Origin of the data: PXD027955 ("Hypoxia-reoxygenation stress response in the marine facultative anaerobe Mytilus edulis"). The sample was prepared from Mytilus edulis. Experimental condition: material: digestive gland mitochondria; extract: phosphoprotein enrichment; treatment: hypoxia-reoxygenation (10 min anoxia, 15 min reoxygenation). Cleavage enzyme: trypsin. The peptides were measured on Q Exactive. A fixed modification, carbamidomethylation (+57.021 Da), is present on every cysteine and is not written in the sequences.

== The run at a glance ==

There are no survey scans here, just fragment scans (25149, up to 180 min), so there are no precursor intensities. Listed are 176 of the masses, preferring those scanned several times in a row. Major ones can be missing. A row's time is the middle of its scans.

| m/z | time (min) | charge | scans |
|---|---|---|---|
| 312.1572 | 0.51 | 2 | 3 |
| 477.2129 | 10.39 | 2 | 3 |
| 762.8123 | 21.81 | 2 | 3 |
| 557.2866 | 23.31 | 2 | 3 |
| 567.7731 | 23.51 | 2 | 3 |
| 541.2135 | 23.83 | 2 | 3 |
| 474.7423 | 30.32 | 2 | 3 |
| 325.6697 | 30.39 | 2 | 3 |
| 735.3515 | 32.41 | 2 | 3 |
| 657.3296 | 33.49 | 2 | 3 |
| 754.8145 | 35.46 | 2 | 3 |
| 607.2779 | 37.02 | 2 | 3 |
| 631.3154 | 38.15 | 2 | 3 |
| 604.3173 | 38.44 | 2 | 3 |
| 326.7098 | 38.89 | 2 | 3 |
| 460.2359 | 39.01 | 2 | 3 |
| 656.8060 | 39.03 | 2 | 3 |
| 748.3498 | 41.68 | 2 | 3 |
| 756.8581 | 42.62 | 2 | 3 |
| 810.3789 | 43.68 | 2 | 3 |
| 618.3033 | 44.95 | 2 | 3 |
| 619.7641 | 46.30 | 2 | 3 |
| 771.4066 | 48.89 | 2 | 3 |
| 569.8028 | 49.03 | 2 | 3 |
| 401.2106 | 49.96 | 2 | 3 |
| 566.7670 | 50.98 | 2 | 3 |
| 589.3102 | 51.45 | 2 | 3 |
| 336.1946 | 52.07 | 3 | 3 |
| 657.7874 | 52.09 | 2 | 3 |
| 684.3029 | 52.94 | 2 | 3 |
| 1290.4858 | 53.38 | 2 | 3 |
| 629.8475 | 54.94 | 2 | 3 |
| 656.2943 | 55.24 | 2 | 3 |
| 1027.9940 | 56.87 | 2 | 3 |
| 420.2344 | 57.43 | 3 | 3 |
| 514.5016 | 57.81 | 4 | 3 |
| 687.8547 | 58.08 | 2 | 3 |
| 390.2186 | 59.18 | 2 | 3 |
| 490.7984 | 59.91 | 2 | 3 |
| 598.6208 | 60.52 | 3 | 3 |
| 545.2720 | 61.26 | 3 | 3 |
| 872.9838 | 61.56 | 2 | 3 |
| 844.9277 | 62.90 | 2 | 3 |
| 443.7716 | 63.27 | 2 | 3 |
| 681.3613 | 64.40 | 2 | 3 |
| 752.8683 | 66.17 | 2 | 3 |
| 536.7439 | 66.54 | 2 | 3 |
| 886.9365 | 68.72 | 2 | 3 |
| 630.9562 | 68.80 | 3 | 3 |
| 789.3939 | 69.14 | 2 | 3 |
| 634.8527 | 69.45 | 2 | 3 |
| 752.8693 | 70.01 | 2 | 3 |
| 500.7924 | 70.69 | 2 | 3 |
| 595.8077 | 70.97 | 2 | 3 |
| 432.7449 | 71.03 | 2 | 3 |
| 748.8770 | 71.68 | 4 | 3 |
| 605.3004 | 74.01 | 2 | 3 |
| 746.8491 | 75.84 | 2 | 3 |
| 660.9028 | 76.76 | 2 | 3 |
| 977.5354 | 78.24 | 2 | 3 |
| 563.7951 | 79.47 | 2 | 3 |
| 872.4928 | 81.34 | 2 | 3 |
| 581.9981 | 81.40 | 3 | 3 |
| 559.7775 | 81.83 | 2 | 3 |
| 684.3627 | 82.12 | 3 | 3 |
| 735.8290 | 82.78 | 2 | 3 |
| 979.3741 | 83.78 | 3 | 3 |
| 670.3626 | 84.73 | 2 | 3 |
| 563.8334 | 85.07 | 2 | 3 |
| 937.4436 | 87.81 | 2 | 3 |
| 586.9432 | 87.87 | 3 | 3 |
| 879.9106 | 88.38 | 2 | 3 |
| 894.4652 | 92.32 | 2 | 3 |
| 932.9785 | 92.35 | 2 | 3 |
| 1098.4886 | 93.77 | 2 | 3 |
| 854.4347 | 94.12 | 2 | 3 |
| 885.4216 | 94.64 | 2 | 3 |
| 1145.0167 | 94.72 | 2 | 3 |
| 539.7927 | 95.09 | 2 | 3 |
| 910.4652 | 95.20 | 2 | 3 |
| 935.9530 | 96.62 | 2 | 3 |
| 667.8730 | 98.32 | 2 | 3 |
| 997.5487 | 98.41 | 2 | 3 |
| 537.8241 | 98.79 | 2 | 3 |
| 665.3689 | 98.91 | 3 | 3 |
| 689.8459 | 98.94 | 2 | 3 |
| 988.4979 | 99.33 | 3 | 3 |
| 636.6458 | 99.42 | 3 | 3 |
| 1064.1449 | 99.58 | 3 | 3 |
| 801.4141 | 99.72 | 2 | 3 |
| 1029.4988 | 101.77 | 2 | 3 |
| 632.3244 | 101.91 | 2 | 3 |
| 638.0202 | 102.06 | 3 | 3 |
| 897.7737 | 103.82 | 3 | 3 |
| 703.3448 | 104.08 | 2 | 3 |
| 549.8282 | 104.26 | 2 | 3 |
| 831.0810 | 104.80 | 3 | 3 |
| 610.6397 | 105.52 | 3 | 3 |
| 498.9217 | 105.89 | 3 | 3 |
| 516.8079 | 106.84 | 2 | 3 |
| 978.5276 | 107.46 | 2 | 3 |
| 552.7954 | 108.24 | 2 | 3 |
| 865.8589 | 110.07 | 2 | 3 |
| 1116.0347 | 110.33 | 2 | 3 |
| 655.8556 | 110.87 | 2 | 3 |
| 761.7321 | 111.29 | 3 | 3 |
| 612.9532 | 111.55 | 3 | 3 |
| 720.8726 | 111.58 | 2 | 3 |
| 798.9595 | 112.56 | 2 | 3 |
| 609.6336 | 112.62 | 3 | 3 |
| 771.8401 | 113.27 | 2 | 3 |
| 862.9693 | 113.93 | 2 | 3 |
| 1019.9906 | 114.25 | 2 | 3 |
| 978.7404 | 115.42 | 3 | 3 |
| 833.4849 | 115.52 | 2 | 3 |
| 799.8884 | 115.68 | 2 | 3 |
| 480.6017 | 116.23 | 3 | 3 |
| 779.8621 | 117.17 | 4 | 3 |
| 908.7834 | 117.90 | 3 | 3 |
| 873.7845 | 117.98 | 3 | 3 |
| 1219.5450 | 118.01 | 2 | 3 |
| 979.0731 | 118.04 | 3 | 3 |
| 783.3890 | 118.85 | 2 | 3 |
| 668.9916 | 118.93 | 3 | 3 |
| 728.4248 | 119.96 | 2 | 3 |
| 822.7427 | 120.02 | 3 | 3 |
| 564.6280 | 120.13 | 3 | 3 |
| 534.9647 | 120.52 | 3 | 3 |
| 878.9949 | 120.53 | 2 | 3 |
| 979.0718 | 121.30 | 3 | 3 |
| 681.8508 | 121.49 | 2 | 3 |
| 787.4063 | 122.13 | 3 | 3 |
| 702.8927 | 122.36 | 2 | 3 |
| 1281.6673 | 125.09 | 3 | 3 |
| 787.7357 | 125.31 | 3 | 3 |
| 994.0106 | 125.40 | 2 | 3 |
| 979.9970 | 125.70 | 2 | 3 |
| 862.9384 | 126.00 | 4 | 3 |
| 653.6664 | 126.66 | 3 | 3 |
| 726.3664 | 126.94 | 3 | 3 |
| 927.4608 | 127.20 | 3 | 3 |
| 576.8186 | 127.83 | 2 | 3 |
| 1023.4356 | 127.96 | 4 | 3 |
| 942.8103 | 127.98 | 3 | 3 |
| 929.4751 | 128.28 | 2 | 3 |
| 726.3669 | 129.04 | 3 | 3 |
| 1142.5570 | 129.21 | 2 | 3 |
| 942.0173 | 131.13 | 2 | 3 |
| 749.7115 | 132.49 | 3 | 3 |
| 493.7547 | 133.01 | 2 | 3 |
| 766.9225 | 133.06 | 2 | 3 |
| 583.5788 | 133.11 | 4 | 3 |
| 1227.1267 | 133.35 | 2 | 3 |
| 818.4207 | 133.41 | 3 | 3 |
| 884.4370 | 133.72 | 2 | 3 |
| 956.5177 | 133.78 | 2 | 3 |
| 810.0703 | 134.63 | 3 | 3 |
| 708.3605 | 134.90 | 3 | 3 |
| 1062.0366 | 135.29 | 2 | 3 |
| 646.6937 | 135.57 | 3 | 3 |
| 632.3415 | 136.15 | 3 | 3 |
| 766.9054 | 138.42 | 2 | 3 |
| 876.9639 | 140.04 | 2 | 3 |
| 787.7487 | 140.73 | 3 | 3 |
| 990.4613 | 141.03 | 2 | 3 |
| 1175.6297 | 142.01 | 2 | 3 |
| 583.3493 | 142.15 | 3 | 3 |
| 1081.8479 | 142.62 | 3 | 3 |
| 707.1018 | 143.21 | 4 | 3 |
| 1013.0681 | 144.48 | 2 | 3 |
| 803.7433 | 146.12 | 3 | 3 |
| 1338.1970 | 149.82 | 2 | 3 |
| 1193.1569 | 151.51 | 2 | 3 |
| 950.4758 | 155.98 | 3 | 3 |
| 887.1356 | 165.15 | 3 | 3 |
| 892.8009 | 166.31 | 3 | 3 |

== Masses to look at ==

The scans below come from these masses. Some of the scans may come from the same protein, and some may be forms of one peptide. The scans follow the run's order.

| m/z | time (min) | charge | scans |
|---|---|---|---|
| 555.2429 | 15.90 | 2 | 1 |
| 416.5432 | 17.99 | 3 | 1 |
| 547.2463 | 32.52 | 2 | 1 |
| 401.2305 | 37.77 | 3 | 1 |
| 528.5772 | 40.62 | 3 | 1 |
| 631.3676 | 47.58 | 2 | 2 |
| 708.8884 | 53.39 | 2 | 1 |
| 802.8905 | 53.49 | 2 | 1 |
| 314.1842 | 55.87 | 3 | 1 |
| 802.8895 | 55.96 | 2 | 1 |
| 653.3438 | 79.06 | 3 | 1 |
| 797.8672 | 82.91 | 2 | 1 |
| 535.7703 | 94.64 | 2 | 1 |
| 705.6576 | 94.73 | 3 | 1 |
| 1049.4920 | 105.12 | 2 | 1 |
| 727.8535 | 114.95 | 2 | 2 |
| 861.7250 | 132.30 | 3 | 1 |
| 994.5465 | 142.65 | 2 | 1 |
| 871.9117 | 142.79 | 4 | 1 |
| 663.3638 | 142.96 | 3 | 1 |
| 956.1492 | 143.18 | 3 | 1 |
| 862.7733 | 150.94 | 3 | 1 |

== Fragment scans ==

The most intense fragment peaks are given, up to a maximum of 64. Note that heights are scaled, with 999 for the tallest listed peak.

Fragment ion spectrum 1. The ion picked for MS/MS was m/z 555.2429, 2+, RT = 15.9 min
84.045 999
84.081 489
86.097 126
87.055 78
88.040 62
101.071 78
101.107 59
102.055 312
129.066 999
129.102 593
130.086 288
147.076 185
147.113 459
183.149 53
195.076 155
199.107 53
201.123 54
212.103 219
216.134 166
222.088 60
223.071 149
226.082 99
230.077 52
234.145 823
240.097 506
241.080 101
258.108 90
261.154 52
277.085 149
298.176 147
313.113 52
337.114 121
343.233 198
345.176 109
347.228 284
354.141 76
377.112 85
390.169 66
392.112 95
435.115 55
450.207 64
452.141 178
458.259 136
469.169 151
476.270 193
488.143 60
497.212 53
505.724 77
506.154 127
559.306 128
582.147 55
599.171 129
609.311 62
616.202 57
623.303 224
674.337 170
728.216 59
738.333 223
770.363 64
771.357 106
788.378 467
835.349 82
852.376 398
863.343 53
Peaks accounted for:
ion	m/z
imm. E-H2O	84.045
imm. K-NH3	84.081
imm. L/I	86.097
imm. N	87.055
imm. D	88.040
imm. Q	101.071
imm. K	101.107
a1	102.055
y1-H2O	129.102
y1-NH3	130.086
y1	147.113
y2-H2O	216.134
y2	234.145
b2-H2O	240.097
b2-NH3	241.080
b2	258.108
y3	347.228
b3-H2O	354.141
NDM[+15.9949] internal	377.112
M[+15.9949]EL internal	390.169
DM[+15.9949]E internal	392.112
y4-H2O	458.259
b4-H2O	469.169
y4	476.270
NDM[+15.9949]E internal	506.154
y5-CH4SO	559.306
b5-H2O	616.202
y5	623.303
y6-CH4SO	674.337
y6	738.333
y7-CH4SO	788.378
y7-NH3	835.349
y7	852.376
Matches:
#1 EQNDM[+15.9949]ELSK (99%)
Protein: Major vault protein (MEDL_1285, A0A8S3PSE1)

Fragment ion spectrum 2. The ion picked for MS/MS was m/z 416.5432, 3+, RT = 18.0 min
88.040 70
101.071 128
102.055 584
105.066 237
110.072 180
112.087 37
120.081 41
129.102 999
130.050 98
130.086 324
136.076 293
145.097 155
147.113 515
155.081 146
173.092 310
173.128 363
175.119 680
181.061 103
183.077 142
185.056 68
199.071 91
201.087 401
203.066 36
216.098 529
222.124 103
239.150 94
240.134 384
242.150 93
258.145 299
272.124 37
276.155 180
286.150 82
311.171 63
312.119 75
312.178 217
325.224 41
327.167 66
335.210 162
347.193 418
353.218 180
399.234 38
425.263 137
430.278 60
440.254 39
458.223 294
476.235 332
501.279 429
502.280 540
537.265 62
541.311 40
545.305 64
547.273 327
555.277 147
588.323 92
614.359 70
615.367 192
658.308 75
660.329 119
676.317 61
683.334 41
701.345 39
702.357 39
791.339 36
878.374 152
Peaks accounted for:
ion	m/z
imm. D	88.040
a1	101.071
imm. E	102.055
b2-H2O++	120.081
y1-H2O	129.102
y1-NH3	130.086
y1	147.113
b2-H2O	239.150
b2-NH3	240.134
y2-H2O	258.145
AEA internal	272.124
y2	276.155
y3	347.193
b3-NH3	353.218
b4-NH3	440.254
y4-H2O	458.223
y4	476.235
y5	547.273
b5-NH3	555.277
y6-H2O	658.308
y6	676.317
b6-H2O	683.334
b6	701.345
y7	791.339
y8	878.374
Matches:
#1 QKISDEAEAEK (99%)
Protein: Major vault protein (MEDL_1285, A0A8S3PSE1)

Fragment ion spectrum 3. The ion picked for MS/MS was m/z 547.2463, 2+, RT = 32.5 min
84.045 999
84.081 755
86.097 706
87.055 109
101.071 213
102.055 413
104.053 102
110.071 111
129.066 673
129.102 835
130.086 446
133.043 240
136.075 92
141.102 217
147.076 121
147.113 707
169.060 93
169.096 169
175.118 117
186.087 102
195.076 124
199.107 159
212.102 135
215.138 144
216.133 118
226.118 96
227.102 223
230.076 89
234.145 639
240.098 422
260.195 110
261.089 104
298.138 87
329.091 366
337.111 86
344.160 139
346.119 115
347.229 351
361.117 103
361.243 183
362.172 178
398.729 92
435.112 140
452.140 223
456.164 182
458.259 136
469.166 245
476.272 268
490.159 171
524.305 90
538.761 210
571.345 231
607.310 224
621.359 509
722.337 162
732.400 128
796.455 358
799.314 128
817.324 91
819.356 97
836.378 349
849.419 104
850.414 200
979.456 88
Relative to scan 1, the neutral mass is about 15.99 Da lighter. Recurring here: that scan's y1, y2, y3 and y4. Shifted by that mass: scan 1's y5 to 607.310, y6 to 722.337, y7 to 836.378.
Peaks accounted for:
ion	m/z
imm. E-H2O	84.045
imm. K-NH3	84.081
imm. L/I	86.097
imm. N	87.055
imm. Q	101.071
a1	102.055
imm. M	104.053
y1-H2O	129.102
y1-NH3	130.086
y1	147.113
y2-H2O	216.133
y2	234.145
b2-H2O	240.098
a3	344.160
y3	347.229
NDM internal	361.117
y4-H2O	458.259
b4-H2O	469.166
y4	476.272
NDME internal	490.159
y5	607.310
y6	722.337
y7-NH3	819.356
y7	836.378
Matches:
#1 EQNDMELSK (99%)
Protein: Major vault protein (MEDL_1285, A0A8S3PSE1)
Looks chimeric with: QGCQPYTIK (2+, m/z 547.77): b2 186.087, y2 260.195, b3 346.119, y3 361.243, y4 524.305, y5 621.359

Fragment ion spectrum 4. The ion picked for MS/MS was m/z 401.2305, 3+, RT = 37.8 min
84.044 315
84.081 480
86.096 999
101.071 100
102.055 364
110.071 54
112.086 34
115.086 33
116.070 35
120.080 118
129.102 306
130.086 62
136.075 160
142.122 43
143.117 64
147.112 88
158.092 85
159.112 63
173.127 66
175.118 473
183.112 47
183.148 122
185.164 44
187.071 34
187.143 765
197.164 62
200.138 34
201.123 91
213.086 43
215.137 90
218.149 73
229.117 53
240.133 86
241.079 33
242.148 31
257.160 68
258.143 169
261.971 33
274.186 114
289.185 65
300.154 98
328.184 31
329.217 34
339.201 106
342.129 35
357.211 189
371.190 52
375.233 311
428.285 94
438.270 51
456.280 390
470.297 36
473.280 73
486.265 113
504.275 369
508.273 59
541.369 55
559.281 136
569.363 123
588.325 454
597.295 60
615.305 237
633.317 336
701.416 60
Peaks accounted for:
ion	m/z
imm. E-H2O	84.044
imm. K-NH3	84.081
imm. L/I	86.096
imm. E	102.055
imm. R-NH3	112.086
y1-NH3	158.092
TV-CO internal	173.127
y1	175.118
TV-H2O internal	183.112
TV internal	201.123
EV internal	229.117
b2-H2O	240.133
y2-NH3	257.160
b2	258.143
y2	274.186
EVV internal	328.184
a3	329.217
b3-H2O	339.201
b3	357.211
y3	375.233
a4	428.285
b4-H2O	438.270
b4	456.280
y4-H2O	486.265
y4	504.275
a5	541.369
b5	569.363
y5-H2O	615.305
y5	633.317
Matches:
#1 KEVVIEETVR (99%)
Protein: Major vault protein (MEDL_1285, A0A8S3PSE1)

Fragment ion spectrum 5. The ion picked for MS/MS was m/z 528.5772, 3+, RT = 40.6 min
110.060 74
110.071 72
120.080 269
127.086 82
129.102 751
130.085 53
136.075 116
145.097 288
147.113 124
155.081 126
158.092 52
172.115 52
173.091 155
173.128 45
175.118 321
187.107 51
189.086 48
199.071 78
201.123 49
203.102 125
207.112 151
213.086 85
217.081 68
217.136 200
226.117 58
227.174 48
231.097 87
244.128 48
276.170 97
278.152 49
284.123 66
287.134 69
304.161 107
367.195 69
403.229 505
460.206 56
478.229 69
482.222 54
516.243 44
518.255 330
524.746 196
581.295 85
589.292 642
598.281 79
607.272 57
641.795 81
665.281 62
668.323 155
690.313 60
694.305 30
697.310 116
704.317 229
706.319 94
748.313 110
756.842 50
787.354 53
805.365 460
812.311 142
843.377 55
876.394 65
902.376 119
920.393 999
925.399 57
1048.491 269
Peaks accounted for:
ion	m/z
imm. F	120.080
a2	145.097
b2-H2O	155.081
y1-NH3	158.092
b2	173.091
y1	175.118
ES-CO internal	189.086
ES-H2O internal	199.071
TE-CO internal	203.102
TE-H2O internal	213.086
ES internal	217.081
TE internal	231.097
KD internal	244.128
FK internal	276.170
b3-H2O	284.123
y2-NH3	287.134
y2	304.161
y3	403.229
SFKD internal	478.229
y4	518.255
y9++	524.746
y5	589.292
y10++	598.281
y11++	641.795
y12-H2O++	697.310
y6	704.317
y12++	706.319
y13++	756.842
y7-H2O	787.354
y7	805.365
y8-H2O	902.376
y8	920.393
y9	1048.491
Matches:
#1 ATESFKDTDADVER (99%)
Protein: a variant or close relative of Major vault protein (MEDL_1285, A0A8S3PSE1)

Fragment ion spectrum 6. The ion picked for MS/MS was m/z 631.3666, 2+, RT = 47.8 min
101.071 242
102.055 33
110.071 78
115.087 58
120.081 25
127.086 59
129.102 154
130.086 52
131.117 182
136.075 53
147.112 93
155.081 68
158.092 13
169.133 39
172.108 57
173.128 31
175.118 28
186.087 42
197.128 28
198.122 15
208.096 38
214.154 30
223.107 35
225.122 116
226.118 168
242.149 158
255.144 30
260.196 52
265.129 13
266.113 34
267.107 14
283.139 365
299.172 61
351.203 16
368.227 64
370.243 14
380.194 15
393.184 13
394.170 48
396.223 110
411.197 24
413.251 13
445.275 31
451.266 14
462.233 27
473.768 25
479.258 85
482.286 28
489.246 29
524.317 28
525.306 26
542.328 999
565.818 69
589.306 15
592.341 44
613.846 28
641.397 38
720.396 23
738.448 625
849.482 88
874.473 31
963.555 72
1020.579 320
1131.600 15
Peaks accounted for:
ion	m/z
imm. Q	101.071
GP-CO internal	127.086
y1-H2O	129.102
y1-NH3	130.086
y1	147.112
GP internal	155.081
QG-CO internal	158.092
PV-CO internal	169.133
QG internal	186.087
PV internal	197.128
PQ-CO internal	198.122
a2	214.154
b2-NH3	225.122
PQ internal	226.118
b2	242.149
y2	260.196
QGP internal	283.139
b3	299.172
PVPG internal	351.203
a4	368.227
y3-H2O	370.243
GPQP internal	380.194
b4	396.223
QGPQ internal	411.197
y4	445.275
y9-NH3++	473.768
PVPGQ internal	479.258
y9++	482.286
y5-NH3	525.306
y5	542.328
PVPGQI internal	592.341
y6	641.397
b7	720.396
y7	738.448
y8-NH3	849.482
b9	874.473
y9	963.555
y10	1020.579
Matches:
#1 IQGPQPVPGQIK (99%)
Protein: Mitochondrial 2-oxodicarboxylate carrier (MEDL_34086, A0A8S3SRH6)

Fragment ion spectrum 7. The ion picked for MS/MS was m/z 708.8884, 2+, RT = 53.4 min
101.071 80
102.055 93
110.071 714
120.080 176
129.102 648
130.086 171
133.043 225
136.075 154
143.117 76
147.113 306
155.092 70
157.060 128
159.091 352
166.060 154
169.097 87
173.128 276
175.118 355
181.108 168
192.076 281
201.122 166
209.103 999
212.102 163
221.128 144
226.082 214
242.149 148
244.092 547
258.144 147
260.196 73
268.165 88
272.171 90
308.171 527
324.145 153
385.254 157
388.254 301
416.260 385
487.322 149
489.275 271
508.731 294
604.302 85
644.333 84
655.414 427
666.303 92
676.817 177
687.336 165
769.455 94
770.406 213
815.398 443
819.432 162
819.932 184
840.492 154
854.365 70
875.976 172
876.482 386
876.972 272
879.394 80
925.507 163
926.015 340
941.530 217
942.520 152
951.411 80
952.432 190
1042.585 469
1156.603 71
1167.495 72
Peaks accounted for:
ion	m/z
imm. Q	101.071
y1-H2O	129.102
y1-NH3	130.086
y1	147.113
b2-H2O	157.060
b3-H2O	244.092
y2-NH3	258.144
PAV internal	268.165
y3	388.254
y4	487.322
y6	655.414
y7	769.455
y8	840.492
y10	1042.585
Matches:
#1 SSSITTANPAVLQK (99%)
Protein: MTSS1 (MEDL_6656, A0A8S3Q9U2)

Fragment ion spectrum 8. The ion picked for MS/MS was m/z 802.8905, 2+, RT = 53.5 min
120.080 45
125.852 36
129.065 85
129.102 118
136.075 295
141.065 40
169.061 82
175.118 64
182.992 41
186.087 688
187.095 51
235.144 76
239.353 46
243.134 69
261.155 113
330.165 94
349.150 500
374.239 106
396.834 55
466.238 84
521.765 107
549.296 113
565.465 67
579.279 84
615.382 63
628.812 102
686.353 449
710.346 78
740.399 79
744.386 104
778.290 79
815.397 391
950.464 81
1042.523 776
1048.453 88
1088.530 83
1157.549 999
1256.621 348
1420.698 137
Peaks accounted for:
ion	m/z
imm. Y	136.075
b2-NH3	169.061
y1	175.118
b2	186.087
IE internal	243.134
b3	349.150
y10++	521.765
y5	549.296
y11++	579.279
y12++	628.812
y6	686.353
y13++	710.346
y7	815.397
y10	1042.523
y11	1157.549
y12	1256.621
Matches:
#1 GQYVN[+0.9840]GGIEHSVTSR (99%)
Protein: PEX11B (MEDL_18289, A0A8S3R3V8)

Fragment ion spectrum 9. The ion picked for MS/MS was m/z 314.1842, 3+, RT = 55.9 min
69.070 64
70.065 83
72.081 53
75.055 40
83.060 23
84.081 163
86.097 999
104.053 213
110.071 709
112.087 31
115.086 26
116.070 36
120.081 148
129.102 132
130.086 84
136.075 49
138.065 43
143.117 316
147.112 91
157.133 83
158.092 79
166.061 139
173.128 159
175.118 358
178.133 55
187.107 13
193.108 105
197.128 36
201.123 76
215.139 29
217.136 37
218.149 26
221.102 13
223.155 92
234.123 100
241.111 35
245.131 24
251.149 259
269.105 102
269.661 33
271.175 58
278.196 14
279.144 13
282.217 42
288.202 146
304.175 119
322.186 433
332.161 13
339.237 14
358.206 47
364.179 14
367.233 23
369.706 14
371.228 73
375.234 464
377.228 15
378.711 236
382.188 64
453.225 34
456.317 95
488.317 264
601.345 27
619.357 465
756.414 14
Peaks accounted for:
ion	m/z
imm. L/I	86.097
imm. M	104.053
imm. H	110.071
imm. R-NH3	112.087
a2	157.133
y1-NH3	158.092
IS-CO internal	173.128
y1	175.118
IS internal	201.123
MI-CO internal	217.136
LH-CO internal	223.155
HM-CO internal	241.111
MI internal	245.131
LH internal	251.149
HM internal	269.105
y2-NH3	271.175
y2	288.202
b3-H2O	304.175
b3	322.186
MIS internal	332.161
y3-NH3	358.206
y6-H2O++	369.706
y3	375.234
y6++	378.711
LHM internal	382.188
b4	453.225
y4	488.317
y5-H2O	601.345
y5	619.357
y6	756.414
Matches:
#1 ALHMISLR (99%)
Protein: a variant or close relative of Major vault protein (MEDL_1285, A0A8S3PSE1)

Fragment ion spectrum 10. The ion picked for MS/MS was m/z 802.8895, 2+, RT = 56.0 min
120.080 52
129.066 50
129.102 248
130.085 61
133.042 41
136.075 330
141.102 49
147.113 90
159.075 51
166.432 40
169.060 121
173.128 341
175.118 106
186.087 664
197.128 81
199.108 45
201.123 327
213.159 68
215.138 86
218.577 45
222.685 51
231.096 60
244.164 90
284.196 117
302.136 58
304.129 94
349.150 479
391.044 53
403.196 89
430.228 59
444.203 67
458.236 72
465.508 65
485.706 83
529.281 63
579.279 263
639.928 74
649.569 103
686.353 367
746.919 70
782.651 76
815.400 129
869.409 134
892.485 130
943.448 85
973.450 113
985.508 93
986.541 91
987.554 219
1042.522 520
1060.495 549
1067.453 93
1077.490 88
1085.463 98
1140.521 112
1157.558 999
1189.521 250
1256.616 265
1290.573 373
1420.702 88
The same precursor as scan 8, but 2 min later. The peaks in common include that scan's b3, y1, y6, y7, y10, y11, y11++ and y12.
Peaks accounted for:
ion	m/z
imm. Y	136.075
b2-NH3	169.060
VT-CO internal	173.128
y1	175.118
b2	186.087
VT internal	201.123
b3	349.150
y11++	579.279
y6	686.353
y7	815.400
y9	985.508
y10	1042.522
y11-NH3	1140.521
y11	1157.558
y12	1256.616
Matches:
#1 GQYVN[+0.9840]GGIEHSVTSR (90%)
Protein: PEX11B (MEDL_18289, A0A8S3R3V8)

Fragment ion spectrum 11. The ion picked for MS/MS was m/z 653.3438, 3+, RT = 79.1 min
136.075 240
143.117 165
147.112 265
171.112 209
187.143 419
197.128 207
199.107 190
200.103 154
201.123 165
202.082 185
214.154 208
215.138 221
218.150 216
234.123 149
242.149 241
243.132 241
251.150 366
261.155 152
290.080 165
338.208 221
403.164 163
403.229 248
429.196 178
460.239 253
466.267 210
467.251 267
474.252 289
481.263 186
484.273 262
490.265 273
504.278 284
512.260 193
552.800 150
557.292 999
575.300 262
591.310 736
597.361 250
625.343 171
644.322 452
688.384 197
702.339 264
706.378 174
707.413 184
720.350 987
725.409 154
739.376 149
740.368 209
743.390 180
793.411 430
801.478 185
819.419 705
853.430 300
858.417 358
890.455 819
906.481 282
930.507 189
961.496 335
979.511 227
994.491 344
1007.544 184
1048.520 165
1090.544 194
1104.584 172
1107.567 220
Peaks accounted for:
ion	m/z
AV-CO internal	143.117
y1	147.112
AV internal	171.112
QA internal	200.103
y2-NH3	201.123
NS internal	202.082
a2	214.154
LE-CO internal	215.138
y2	218.150
b2	242.149
LE internal	243.132
b3-NH3	338.208
y4	403.229
b4-H2O	466.267
b4-NH3	467.251
b4	484.273
y5	504.278
y6	591.310
b5	597.361
y7-H2O	702.339
b6-H2O	707.413
y7	720.350
b6	725.409
y8	819.419
y9	890.455
y18-H2O++	906.481
y10	961.496
b9-H2O	979.511
y11	1048.520
Matches:
#1 QLLELQANSAAVESTGQAK (99%)
Protein: Major vault protein (MEDL_1285, A0A8S3PSE1)
Looks chimeric with: LHFNINNM[+15.9949]VDVSPPESK (3+, m/z 652.99): b2 251.150, y4 460.239, b4 512.260, y5 557.292, b5 625.343, y6 644.322, y7 743.390, b7 853.430, y8 858.417

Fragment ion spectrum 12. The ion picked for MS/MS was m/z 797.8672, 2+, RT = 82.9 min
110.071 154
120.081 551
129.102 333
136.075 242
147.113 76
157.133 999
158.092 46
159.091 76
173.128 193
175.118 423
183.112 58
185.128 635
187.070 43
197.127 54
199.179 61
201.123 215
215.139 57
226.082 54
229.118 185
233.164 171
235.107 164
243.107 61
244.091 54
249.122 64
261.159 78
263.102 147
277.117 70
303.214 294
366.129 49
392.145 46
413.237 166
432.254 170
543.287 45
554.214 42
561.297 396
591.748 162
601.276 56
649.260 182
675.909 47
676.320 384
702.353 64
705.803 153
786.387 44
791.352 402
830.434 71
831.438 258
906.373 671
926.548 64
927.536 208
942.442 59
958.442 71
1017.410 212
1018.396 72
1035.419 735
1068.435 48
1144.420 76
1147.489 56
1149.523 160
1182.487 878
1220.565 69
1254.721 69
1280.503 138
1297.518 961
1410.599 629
Peaks accounted for:
ion	m/z
imm. F	120.081
a2	157.133
y1-NH3	158.092
y1	175.118
b2	185.128
LD-CO internal	201.123
LD internal	229.118
DF-CO internal	235.107
FE-CO internal	249.122
DF internal	263.102
FE internal	277.117
y2	303.214
DFE internal	392.145
b4	413.237
y3	432.254
y4-H2O	543.287
y4	561.297
y9++	591.748
y10++	649.260
y5	676.320
y11++	705.803
y6	791.352
y7	906.373
y8-H2O	1017.410
y8-NH3	1018.396
y8	1035.419
y9	1182.487
y10	1297.518
y11	1410.599
Matches:
#1 AILDFEDDDEEKR (99%)
Protein: Major vault protein (MEDL_1285, A0A8S3PSE1)

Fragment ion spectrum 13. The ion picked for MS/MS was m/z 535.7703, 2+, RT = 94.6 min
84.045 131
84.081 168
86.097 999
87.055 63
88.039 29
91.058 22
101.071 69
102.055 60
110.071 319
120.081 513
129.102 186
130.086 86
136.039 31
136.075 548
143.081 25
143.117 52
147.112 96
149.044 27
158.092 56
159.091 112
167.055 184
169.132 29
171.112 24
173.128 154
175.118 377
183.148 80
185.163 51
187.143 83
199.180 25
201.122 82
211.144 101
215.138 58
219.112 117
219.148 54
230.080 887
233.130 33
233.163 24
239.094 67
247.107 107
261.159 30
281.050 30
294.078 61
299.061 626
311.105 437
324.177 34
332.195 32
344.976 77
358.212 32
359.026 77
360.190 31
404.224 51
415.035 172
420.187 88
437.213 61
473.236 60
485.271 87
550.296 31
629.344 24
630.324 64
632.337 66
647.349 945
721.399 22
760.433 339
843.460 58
Peaks accounted for:
ion	m/z
imm. L/I	86.097
imm. D	88.039
imm. F	120.081
imm. Y	136.075
y1-NH3	158.092
y1	175.118
IP-CO internal	183.148
IP internal	211.144
IF-CO internal	233.163
b2-CH4SO	247.107
IF internal	261.159
b2	311.105
y5++	324.177
PIF internal	358.212
b3-CH4SO	360.190
y3-NH3	420.187
y3	437.213
PIFD internal	473.236
y4	550.296
y5-H2O	629.344
y5-NH3	630.324
y5	647.349
y6	760.433
Matches:
#1 YM[+15.9949]IPIFDR (99%)
Protein: SLC5A6 (MEDL_16639, A0A8S3R4P8)

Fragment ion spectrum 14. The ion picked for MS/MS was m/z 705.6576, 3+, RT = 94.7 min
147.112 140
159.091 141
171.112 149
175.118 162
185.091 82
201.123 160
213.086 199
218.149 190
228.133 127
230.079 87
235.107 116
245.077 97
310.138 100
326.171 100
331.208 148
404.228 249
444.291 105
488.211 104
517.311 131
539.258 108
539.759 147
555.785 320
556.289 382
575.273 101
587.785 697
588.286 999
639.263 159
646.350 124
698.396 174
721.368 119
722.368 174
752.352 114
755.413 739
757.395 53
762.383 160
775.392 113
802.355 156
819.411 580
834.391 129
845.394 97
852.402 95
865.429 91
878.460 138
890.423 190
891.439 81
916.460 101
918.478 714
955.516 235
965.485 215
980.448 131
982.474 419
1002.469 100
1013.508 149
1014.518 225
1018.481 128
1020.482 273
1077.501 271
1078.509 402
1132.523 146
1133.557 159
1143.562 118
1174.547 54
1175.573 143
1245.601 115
Peaks accounted for:
ion	m/z
y1	147.112
imm. W	159.091
b2	171.112
y2-NH3	201.123
y2	218.149
y3	404.228
y4	517.311
y5	646.350
y6	775.392
y7	890.423
y8	1018.481
y9	1132.523
y10	1245.601
Matches:
#1 AVTGETYM[+15.9949]LNQDEELWAK selected as M+1 (85%)
Protein: Major vault protein (MEDL_1285, A0A8S3PSE1)

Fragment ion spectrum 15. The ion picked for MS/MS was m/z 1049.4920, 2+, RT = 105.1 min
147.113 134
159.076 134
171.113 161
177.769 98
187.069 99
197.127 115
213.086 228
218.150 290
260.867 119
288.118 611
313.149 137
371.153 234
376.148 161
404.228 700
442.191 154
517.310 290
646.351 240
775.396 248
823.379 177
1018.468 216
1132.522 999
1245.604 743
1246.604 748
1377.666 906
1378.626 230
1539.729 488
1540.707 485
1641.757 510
Peaks accounted for:
ion	m/z
y1	147.113
TG internal	159.076
b2	171.113
GE internal	187.069
y2	218.150
TGE internal	288.118
y3	404.228
y4	517.310
y5	646.351
y6	775.396
y8	1018.468
y9	1132.522
y10	1245.604
y10 13C	1246.604
y12	1539.729
Matches:
#1 AVTGETYMLNQDEELWAK (99%)
Protein: Major vault protein (MEDL_1285, A0A8S3PSE1)

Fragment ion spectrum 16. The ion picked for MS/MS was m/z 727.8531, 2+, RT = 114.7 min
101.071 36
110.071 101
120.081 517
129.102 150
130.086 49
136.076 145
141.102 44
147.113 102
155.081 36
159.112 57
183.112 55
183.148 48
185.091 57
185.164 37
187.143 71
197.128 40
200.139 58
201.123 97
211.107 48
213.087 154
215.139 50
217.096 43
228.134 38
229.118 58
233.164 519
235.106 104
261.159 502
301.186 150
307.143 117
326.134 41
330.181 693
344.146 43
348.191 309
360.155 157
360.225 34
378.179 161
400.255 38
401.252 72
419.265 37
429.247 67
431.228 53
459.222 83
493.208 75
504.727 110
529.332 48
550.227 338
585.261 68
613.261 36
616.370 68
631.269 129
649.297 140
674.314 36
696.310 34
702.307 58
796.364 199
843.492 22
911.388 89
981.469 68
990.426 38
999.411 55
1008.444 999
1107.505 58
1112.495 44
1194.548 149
Peaks accounted for:
ion	m/z
imm. F	120.081
y1-H2O	129.102
y1-NH3	130.086
y1	147.113
PD-CO internal	185.091
VP internal	197.128
PD internal	213.087
FS-H2O internal	217.096
a2	233.164
FS internal	235.106
b2	261.159
y2	307.143
b3-H2O	330.181
b3	348.191
PDF internal	360.155
y3	378.179
b4-H2O	429.247
FSVP internal	431.228
VPDF internal	459.222
y4	493.208
y9++	504.727
y5	550.227
PDFVGD internal	631.269
y6	649.297
y7	796.364
y8	911.388
y9-H2O	990.426
y9	1008.444
y10	1107.505
y11	1194.548
Matches:
#1 IFSVPDFVGDACK (99%)
Protein: Major vault protein (MEDL_1285, A0A8S3PSE1)

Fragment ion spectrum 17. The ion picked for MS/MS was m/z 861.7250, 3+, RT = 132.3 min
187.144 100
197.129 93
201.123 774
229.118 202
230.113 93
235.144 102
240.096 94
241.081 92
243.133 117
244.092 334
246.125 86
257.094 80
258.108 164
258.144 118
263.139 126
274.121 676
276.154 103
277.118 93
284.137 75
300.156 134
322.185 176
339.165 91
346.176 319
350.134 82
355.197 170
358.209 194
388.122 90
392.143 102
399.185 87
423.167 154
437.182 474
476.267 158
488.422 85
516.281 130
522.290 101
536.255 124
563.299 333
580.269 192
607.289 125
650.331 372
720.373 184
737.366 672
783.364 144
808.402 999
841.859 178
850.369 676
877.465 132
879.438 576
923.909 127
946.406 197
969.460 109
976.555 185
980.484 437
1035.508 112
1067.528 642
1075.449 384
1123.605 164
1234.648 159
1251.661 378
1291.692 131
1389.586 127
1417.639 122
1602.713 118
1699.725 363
Peaks accounted for: no assignments
Matches: no reliable match
Seems to contain ions of: LCYVALDFEQEM[+15.9949]STAASSSSLEK (3+, m/z 861.40): b2 274.121, y2 276.154, b3 437.182, b4 536.255, y5 563.299, b5 607.289, y6 650.331, b6 720.373, y7 737.366, y8 808.402, y9 879.438, y10 980.484, y11 1067.528

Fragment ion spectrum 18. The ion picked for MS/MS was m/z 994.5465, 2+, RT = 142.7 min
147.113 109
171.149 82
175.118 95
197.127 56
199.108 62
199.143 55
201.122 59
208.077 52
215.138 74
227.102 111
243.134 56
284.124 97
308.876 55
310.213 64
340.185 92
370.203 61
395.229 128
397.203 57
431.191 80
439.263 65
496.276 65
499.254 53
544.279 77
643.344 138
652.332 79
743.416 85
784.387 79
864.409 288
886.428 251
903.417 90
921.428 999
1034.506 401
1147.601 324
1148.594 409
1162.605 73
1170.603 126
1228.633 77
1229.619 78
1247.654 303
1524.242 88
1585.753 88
Peaks accounted for:
ion	m/z
y1	147.113
a2	171.149
PE-CO internal	199.108
b2	199.143
EL-CO internal	215.138
PE internal	227.102
EL internal	243.134
GPE internal	284.124
PEL internal	340.185
y3	395.229
FGPE internal	431.191
y5	652.332
y7	864.409
y8-H2O	903.417
y8	921.428
y9	1034.506
y10	1147.601
Matches:
#1 VVFGPELVLLGPDEQFTK (90%)
Protein: a variant or close relative of Major vault protein (MEDL_1285, A0A8S3PSE1)

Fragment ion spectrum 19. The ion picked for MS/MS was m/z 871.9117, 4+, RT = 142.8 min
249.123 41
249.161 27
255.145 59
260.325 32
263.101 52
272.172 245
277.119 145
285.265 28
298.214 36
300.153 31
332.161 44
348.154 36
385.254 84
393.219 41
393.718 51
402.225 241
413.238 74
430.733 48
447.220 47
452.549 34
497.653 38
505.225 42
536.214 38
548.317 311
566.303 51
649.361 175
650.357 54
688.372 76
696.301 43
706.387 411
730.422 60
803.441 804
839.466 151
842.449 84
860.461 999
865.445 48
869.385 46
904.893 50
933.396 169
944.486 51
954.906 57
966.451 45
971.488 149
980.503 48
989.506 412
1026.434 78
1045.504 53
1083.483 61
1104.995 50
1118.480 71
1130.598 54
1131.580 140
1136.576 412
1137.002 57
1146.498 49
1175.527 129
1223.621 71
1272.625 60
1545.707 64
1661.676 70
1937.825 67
Peaks accounted for:
ion	m/z
FE-CO internal	249.123
y2-NH3	255.145
DF internal	263.101
y2	272.172
FE internal	277.119
b3	298.214
y3	385.254
y7-H2O++	393.219
y7++	402.225
b4	413.238
y8++	430.733
LFEG internal	447.220
LDFE internal	505.225
y4	548.317
y5	649.361
y6-H2O	688.372
y6	706.387
y7	803.441
y8-H2O	842.449
y8	860.461
y9-H2O	971.488
y9	989.506
b19++	1118.480
y10	1136.576
Matches:
#1 AILDFEDDDEEKRTAGDEWLFEGPGTYIPR (90%)
Protein: Major vault protein (MEDL_1285, A0A8S3PSE1)

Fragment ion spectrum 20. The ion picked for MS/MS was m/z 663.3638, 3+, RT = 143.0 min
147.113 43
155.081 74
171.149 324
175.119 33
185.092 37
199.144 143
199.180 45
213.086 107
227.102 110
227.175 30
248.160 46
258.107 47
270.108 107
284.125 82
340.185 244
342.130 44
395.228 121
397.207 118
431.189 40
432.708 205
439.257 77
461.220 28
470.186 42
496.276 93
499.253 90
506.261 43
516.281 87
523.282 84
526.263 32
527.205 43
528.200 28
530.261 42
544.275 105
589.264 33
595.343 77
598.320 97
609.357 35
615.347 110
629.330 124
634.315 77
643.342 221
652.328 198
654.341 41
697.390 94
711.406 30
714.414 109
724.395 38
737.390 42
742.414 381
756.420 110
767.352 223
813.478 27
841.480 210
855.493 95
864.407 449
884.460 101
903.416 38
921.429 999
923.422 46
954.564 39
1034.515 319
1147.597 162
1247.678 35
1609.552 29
The same neutral mass as scan 18, at another charge and at about the same time. Shared peaks include that scan's b2, y1, y3, y5, y7, y8, y9 and y10.
Peaks accounted for:
ion	m/z
y1	147.113
GP internal	155.081
a2	171.149
PD-CO internal	185.092
b2	199.144
LL-CO internal	199.180
PD internal	213.086
PE internal	227.102
LL internal	227.175
y2	248.160
EQ internal	258.107
GPD internal	270.108
GPE internal	284.125
PEL internal	340.185
PDE internal	342.130
y3	395.228
GPEL internal	397.207
FGPE internal	431.189
y7++	432.708
PELV internal	439.257
y8++	461.220
PDEQ internal	470.186
y4-NH3	506.261
y4	523.282
b6	629.330
y5-H2O	634.315
y5	652.328
a7	714.414
b7-H2O	724.395
b7	742.414
y6	767.352
b8	841.480
y7	864.407
y8-H2O	903.416
y8	921.429
b9	954.564
y9	1034.515
y10	1147.597
Matches:
#1 VVFGPELVLLGPDEQFTK (99%)
Protein: a variant or close relative of Major vault protein (MEDL_1285, A0A8S3PSE1)

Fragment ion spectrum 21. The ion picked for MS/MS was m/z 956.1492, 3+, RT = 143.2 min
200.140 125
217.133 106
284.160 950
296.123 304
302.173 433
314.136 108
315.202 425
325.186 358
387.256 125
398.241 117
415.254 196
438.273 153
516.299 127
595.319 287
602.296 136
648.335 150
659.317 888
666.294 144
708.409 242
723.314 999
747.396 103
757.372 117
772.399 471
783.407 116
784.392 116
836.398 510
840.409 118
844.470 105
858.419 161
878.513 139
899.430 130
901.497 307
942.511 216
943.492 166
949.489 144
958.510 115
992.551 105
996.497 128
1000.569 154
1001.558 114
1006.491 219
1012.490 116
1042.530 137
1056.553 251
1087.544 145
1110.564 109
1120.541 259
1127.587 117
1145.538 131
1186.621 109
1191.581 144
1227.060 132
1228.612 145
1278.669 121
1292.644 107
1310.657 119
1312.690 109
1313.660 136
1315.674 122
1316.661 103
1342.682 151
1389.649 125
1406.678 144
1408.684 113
Peaks accounted for:
ion	m/z
y2-H2O	200.140
b3-H2O	284.160
b3	302.173
y3	315.202
PIN internal	325.186
a4	387.256
y4-CH4SO	398.241
b4	415.254
PINL internal	438.273
b5	516.299
y6-CH4SO	602.296
y7-CH4SO	659.317
y6	666.294
y7	723.314
b8-H2O	757.372
y8-CH4SO	772.399
y8	836.398
b9-H2O	858.419
y10-CH4SO	942.511
y9	949.489
y10	1006.491
y11-CH4SO	1056.553
y11	1120.541
y12-CH4SO	1127.587
y12	1191.581
y13	1292.644
y14-CH4SO	1342.682
y14-NH3	1389.649
y14	1406.678
Matches:
#1 STLITDGSTPINLFNTANGLIGGM[+15.9949]M[+15.9949]PAK (90%)
Protein: Major vault protein (MEDL_1285, A0A8S3PSE1)

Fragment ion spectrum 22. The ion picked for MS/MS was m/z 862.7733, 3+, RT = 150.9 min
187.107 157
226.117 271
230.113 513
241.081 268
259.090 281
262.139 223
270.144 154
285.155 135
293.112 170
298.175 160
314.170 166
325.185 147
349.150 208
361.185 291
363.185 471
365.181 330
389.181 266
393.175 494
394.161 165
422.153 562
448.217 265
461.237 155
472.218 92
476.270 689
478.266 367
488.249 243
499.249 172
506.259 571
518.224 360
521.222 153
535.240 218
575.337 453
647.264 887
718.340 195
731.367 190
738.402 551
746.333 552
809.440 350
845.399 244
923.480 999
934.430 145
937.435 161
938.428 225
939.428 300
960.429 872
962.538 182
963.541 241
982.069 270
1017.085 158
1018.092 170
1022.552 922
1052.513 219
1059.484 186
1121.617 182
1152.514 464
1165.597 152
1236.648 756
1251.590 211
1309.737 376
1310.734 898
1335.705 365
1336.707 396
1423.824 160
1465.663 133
Peaks accounted for:
ion	m/z
PGA internal	226.117
b3	230.113
EE-H2O internal	241.081
EE internal	259.090
y2	262.139
VNA internal	285.155
YE internal	293.112
VVD internal	314.170
NAY internal	349.150
y3	363.185
a4	365.181
PGAY internal	389.181
b4	393.175
YEE internal	422.153
VNAY internal	448.217
y4	476.270
a5	478.266
b5-H2O	488.249
b5	506.259
PGAYE internal	518.224
YEEV internal	521.222
y5	575.337
PGAYEE internal	647.264
b8	731.367
y6	738.402
y7	809.440
y8	923.480
y9	1022.552
y10	1121.617
b11	1152.514
y11	1236.648
b12	1251.590
y12	1335.705
y12 13C	1336.707
b14	1465.663
Matches:
#1 TGAYLPGAYEEVVDVVNAYVLTDK (99%)
Protein: Major vault protein (MEDL_1285, A0A8S3PSE1)

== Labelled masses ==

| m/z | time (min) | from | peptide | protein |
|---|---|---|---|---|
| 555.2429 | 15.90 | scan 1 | EQNDM[+15.9949]ELSK | Major vault protein (A0A8S3PSE1) |
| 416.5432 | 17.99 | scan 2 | QKISDEAEAEK | Major vault protein (A0A8S3PSE1) |
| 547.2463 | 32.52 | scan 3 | EQNDMELSK | Major vault protein (A0A8S3PSE1) |
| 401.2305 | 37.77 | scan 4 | KEVVIEETVR | Major vault protein (A0A8S3PSE1) |
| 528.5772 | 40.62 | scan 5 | ATESFKDTDADVER | a variant or close relative of Major vault protein (A0A8S3PSE1) |
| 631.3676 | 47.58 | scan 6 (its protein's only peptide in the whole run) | IQGPQPVPGQIK | Mitochondrial 2-oxodicarboxylate carrier (A0A8S3SRH6) (rests on one peptide) |
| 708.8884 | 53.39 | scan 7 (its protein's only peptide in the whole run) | SSSITTANPAVLQK | MTSS1 (A0A8S3Q9U2) (rests on one peptide) |
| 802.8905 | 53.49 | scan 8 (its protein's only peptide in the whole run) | GQYVN[+0.9840]GGIEHSVTSR | PEX11B (A0A8S3R3V8) (rests on one peptide) |
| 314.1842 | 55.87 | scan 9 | ALHMISLR | a variant or close relative of Major vault protein (A0A8S3PSE1) |
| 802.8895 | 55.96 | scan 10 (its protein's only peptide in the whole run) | GQYVN[+0.9840]GGIEHSVTSR | PEX11B (A0A8S3R3V8) (rests on one peptide) |
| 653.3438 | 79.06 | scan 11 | QLLELQANSAAVESTGQAK | Major vault protein (A0A8S3PSE1) |
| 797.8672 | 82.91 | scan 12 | AILDFEDDDEEKR | Major vault protein (A0A8S3PSE1) |
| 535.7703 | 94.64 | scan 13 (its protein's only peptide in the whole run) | YM[+15.9949]IPIFDR | SLC5A6 (A0A8S3R4P8) (rests on one peptide) |
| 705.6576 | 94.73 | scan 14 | AVTGETYM[+15.9949]LNQDEELWAK selected as M+1 | Major vault protein (A0A8S3PSE1) |
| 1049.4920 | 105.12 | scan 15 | AVTGETYMLNQDEELWAK | Major vault protein (A0A8S3PSE1) |
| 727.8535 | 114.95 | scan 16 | IFSVPDFVGDACK | Major vault protein (A0A8S3PSE1) |
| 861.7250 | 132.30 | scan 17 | not assigned | - |
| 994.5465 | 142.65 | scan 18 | VVFGPELVLLGPDEQFTK | a variant or close relative of Major vault protein (A0A8S3PSE1) |
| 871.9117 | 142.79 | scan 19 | AILDFEDDDEEKRTAGDEWLFEGPGTYIPR | Major vault protein (A0A8S3PSE1) |
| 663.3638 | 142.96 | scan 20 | VVFGPELVLLGPDEQFTK | a variant or close relative of Major vault protein (A0A8S3PSE1) |
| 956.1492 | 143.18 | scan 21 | STLITDGSTPINLFNTANGLIGGM[+15.9949]M[+15.9949]PAK | Major vault protein (A0A8S3PSE1) |
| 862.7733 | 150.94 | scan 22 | TGAYLPGAYEEVVDVVNAYVLTDK | Major vault protein (A0A8S3PSE1) |

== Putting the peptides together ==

- Scans 1, 2, 3, 4, 5, 9, 11, 12, 14, 15, 16, 18, 19, 20, 21 and 22: 13 peptides of Major vault protein (MEDL_1285, A0A8S3PSE1) or of its close relatives.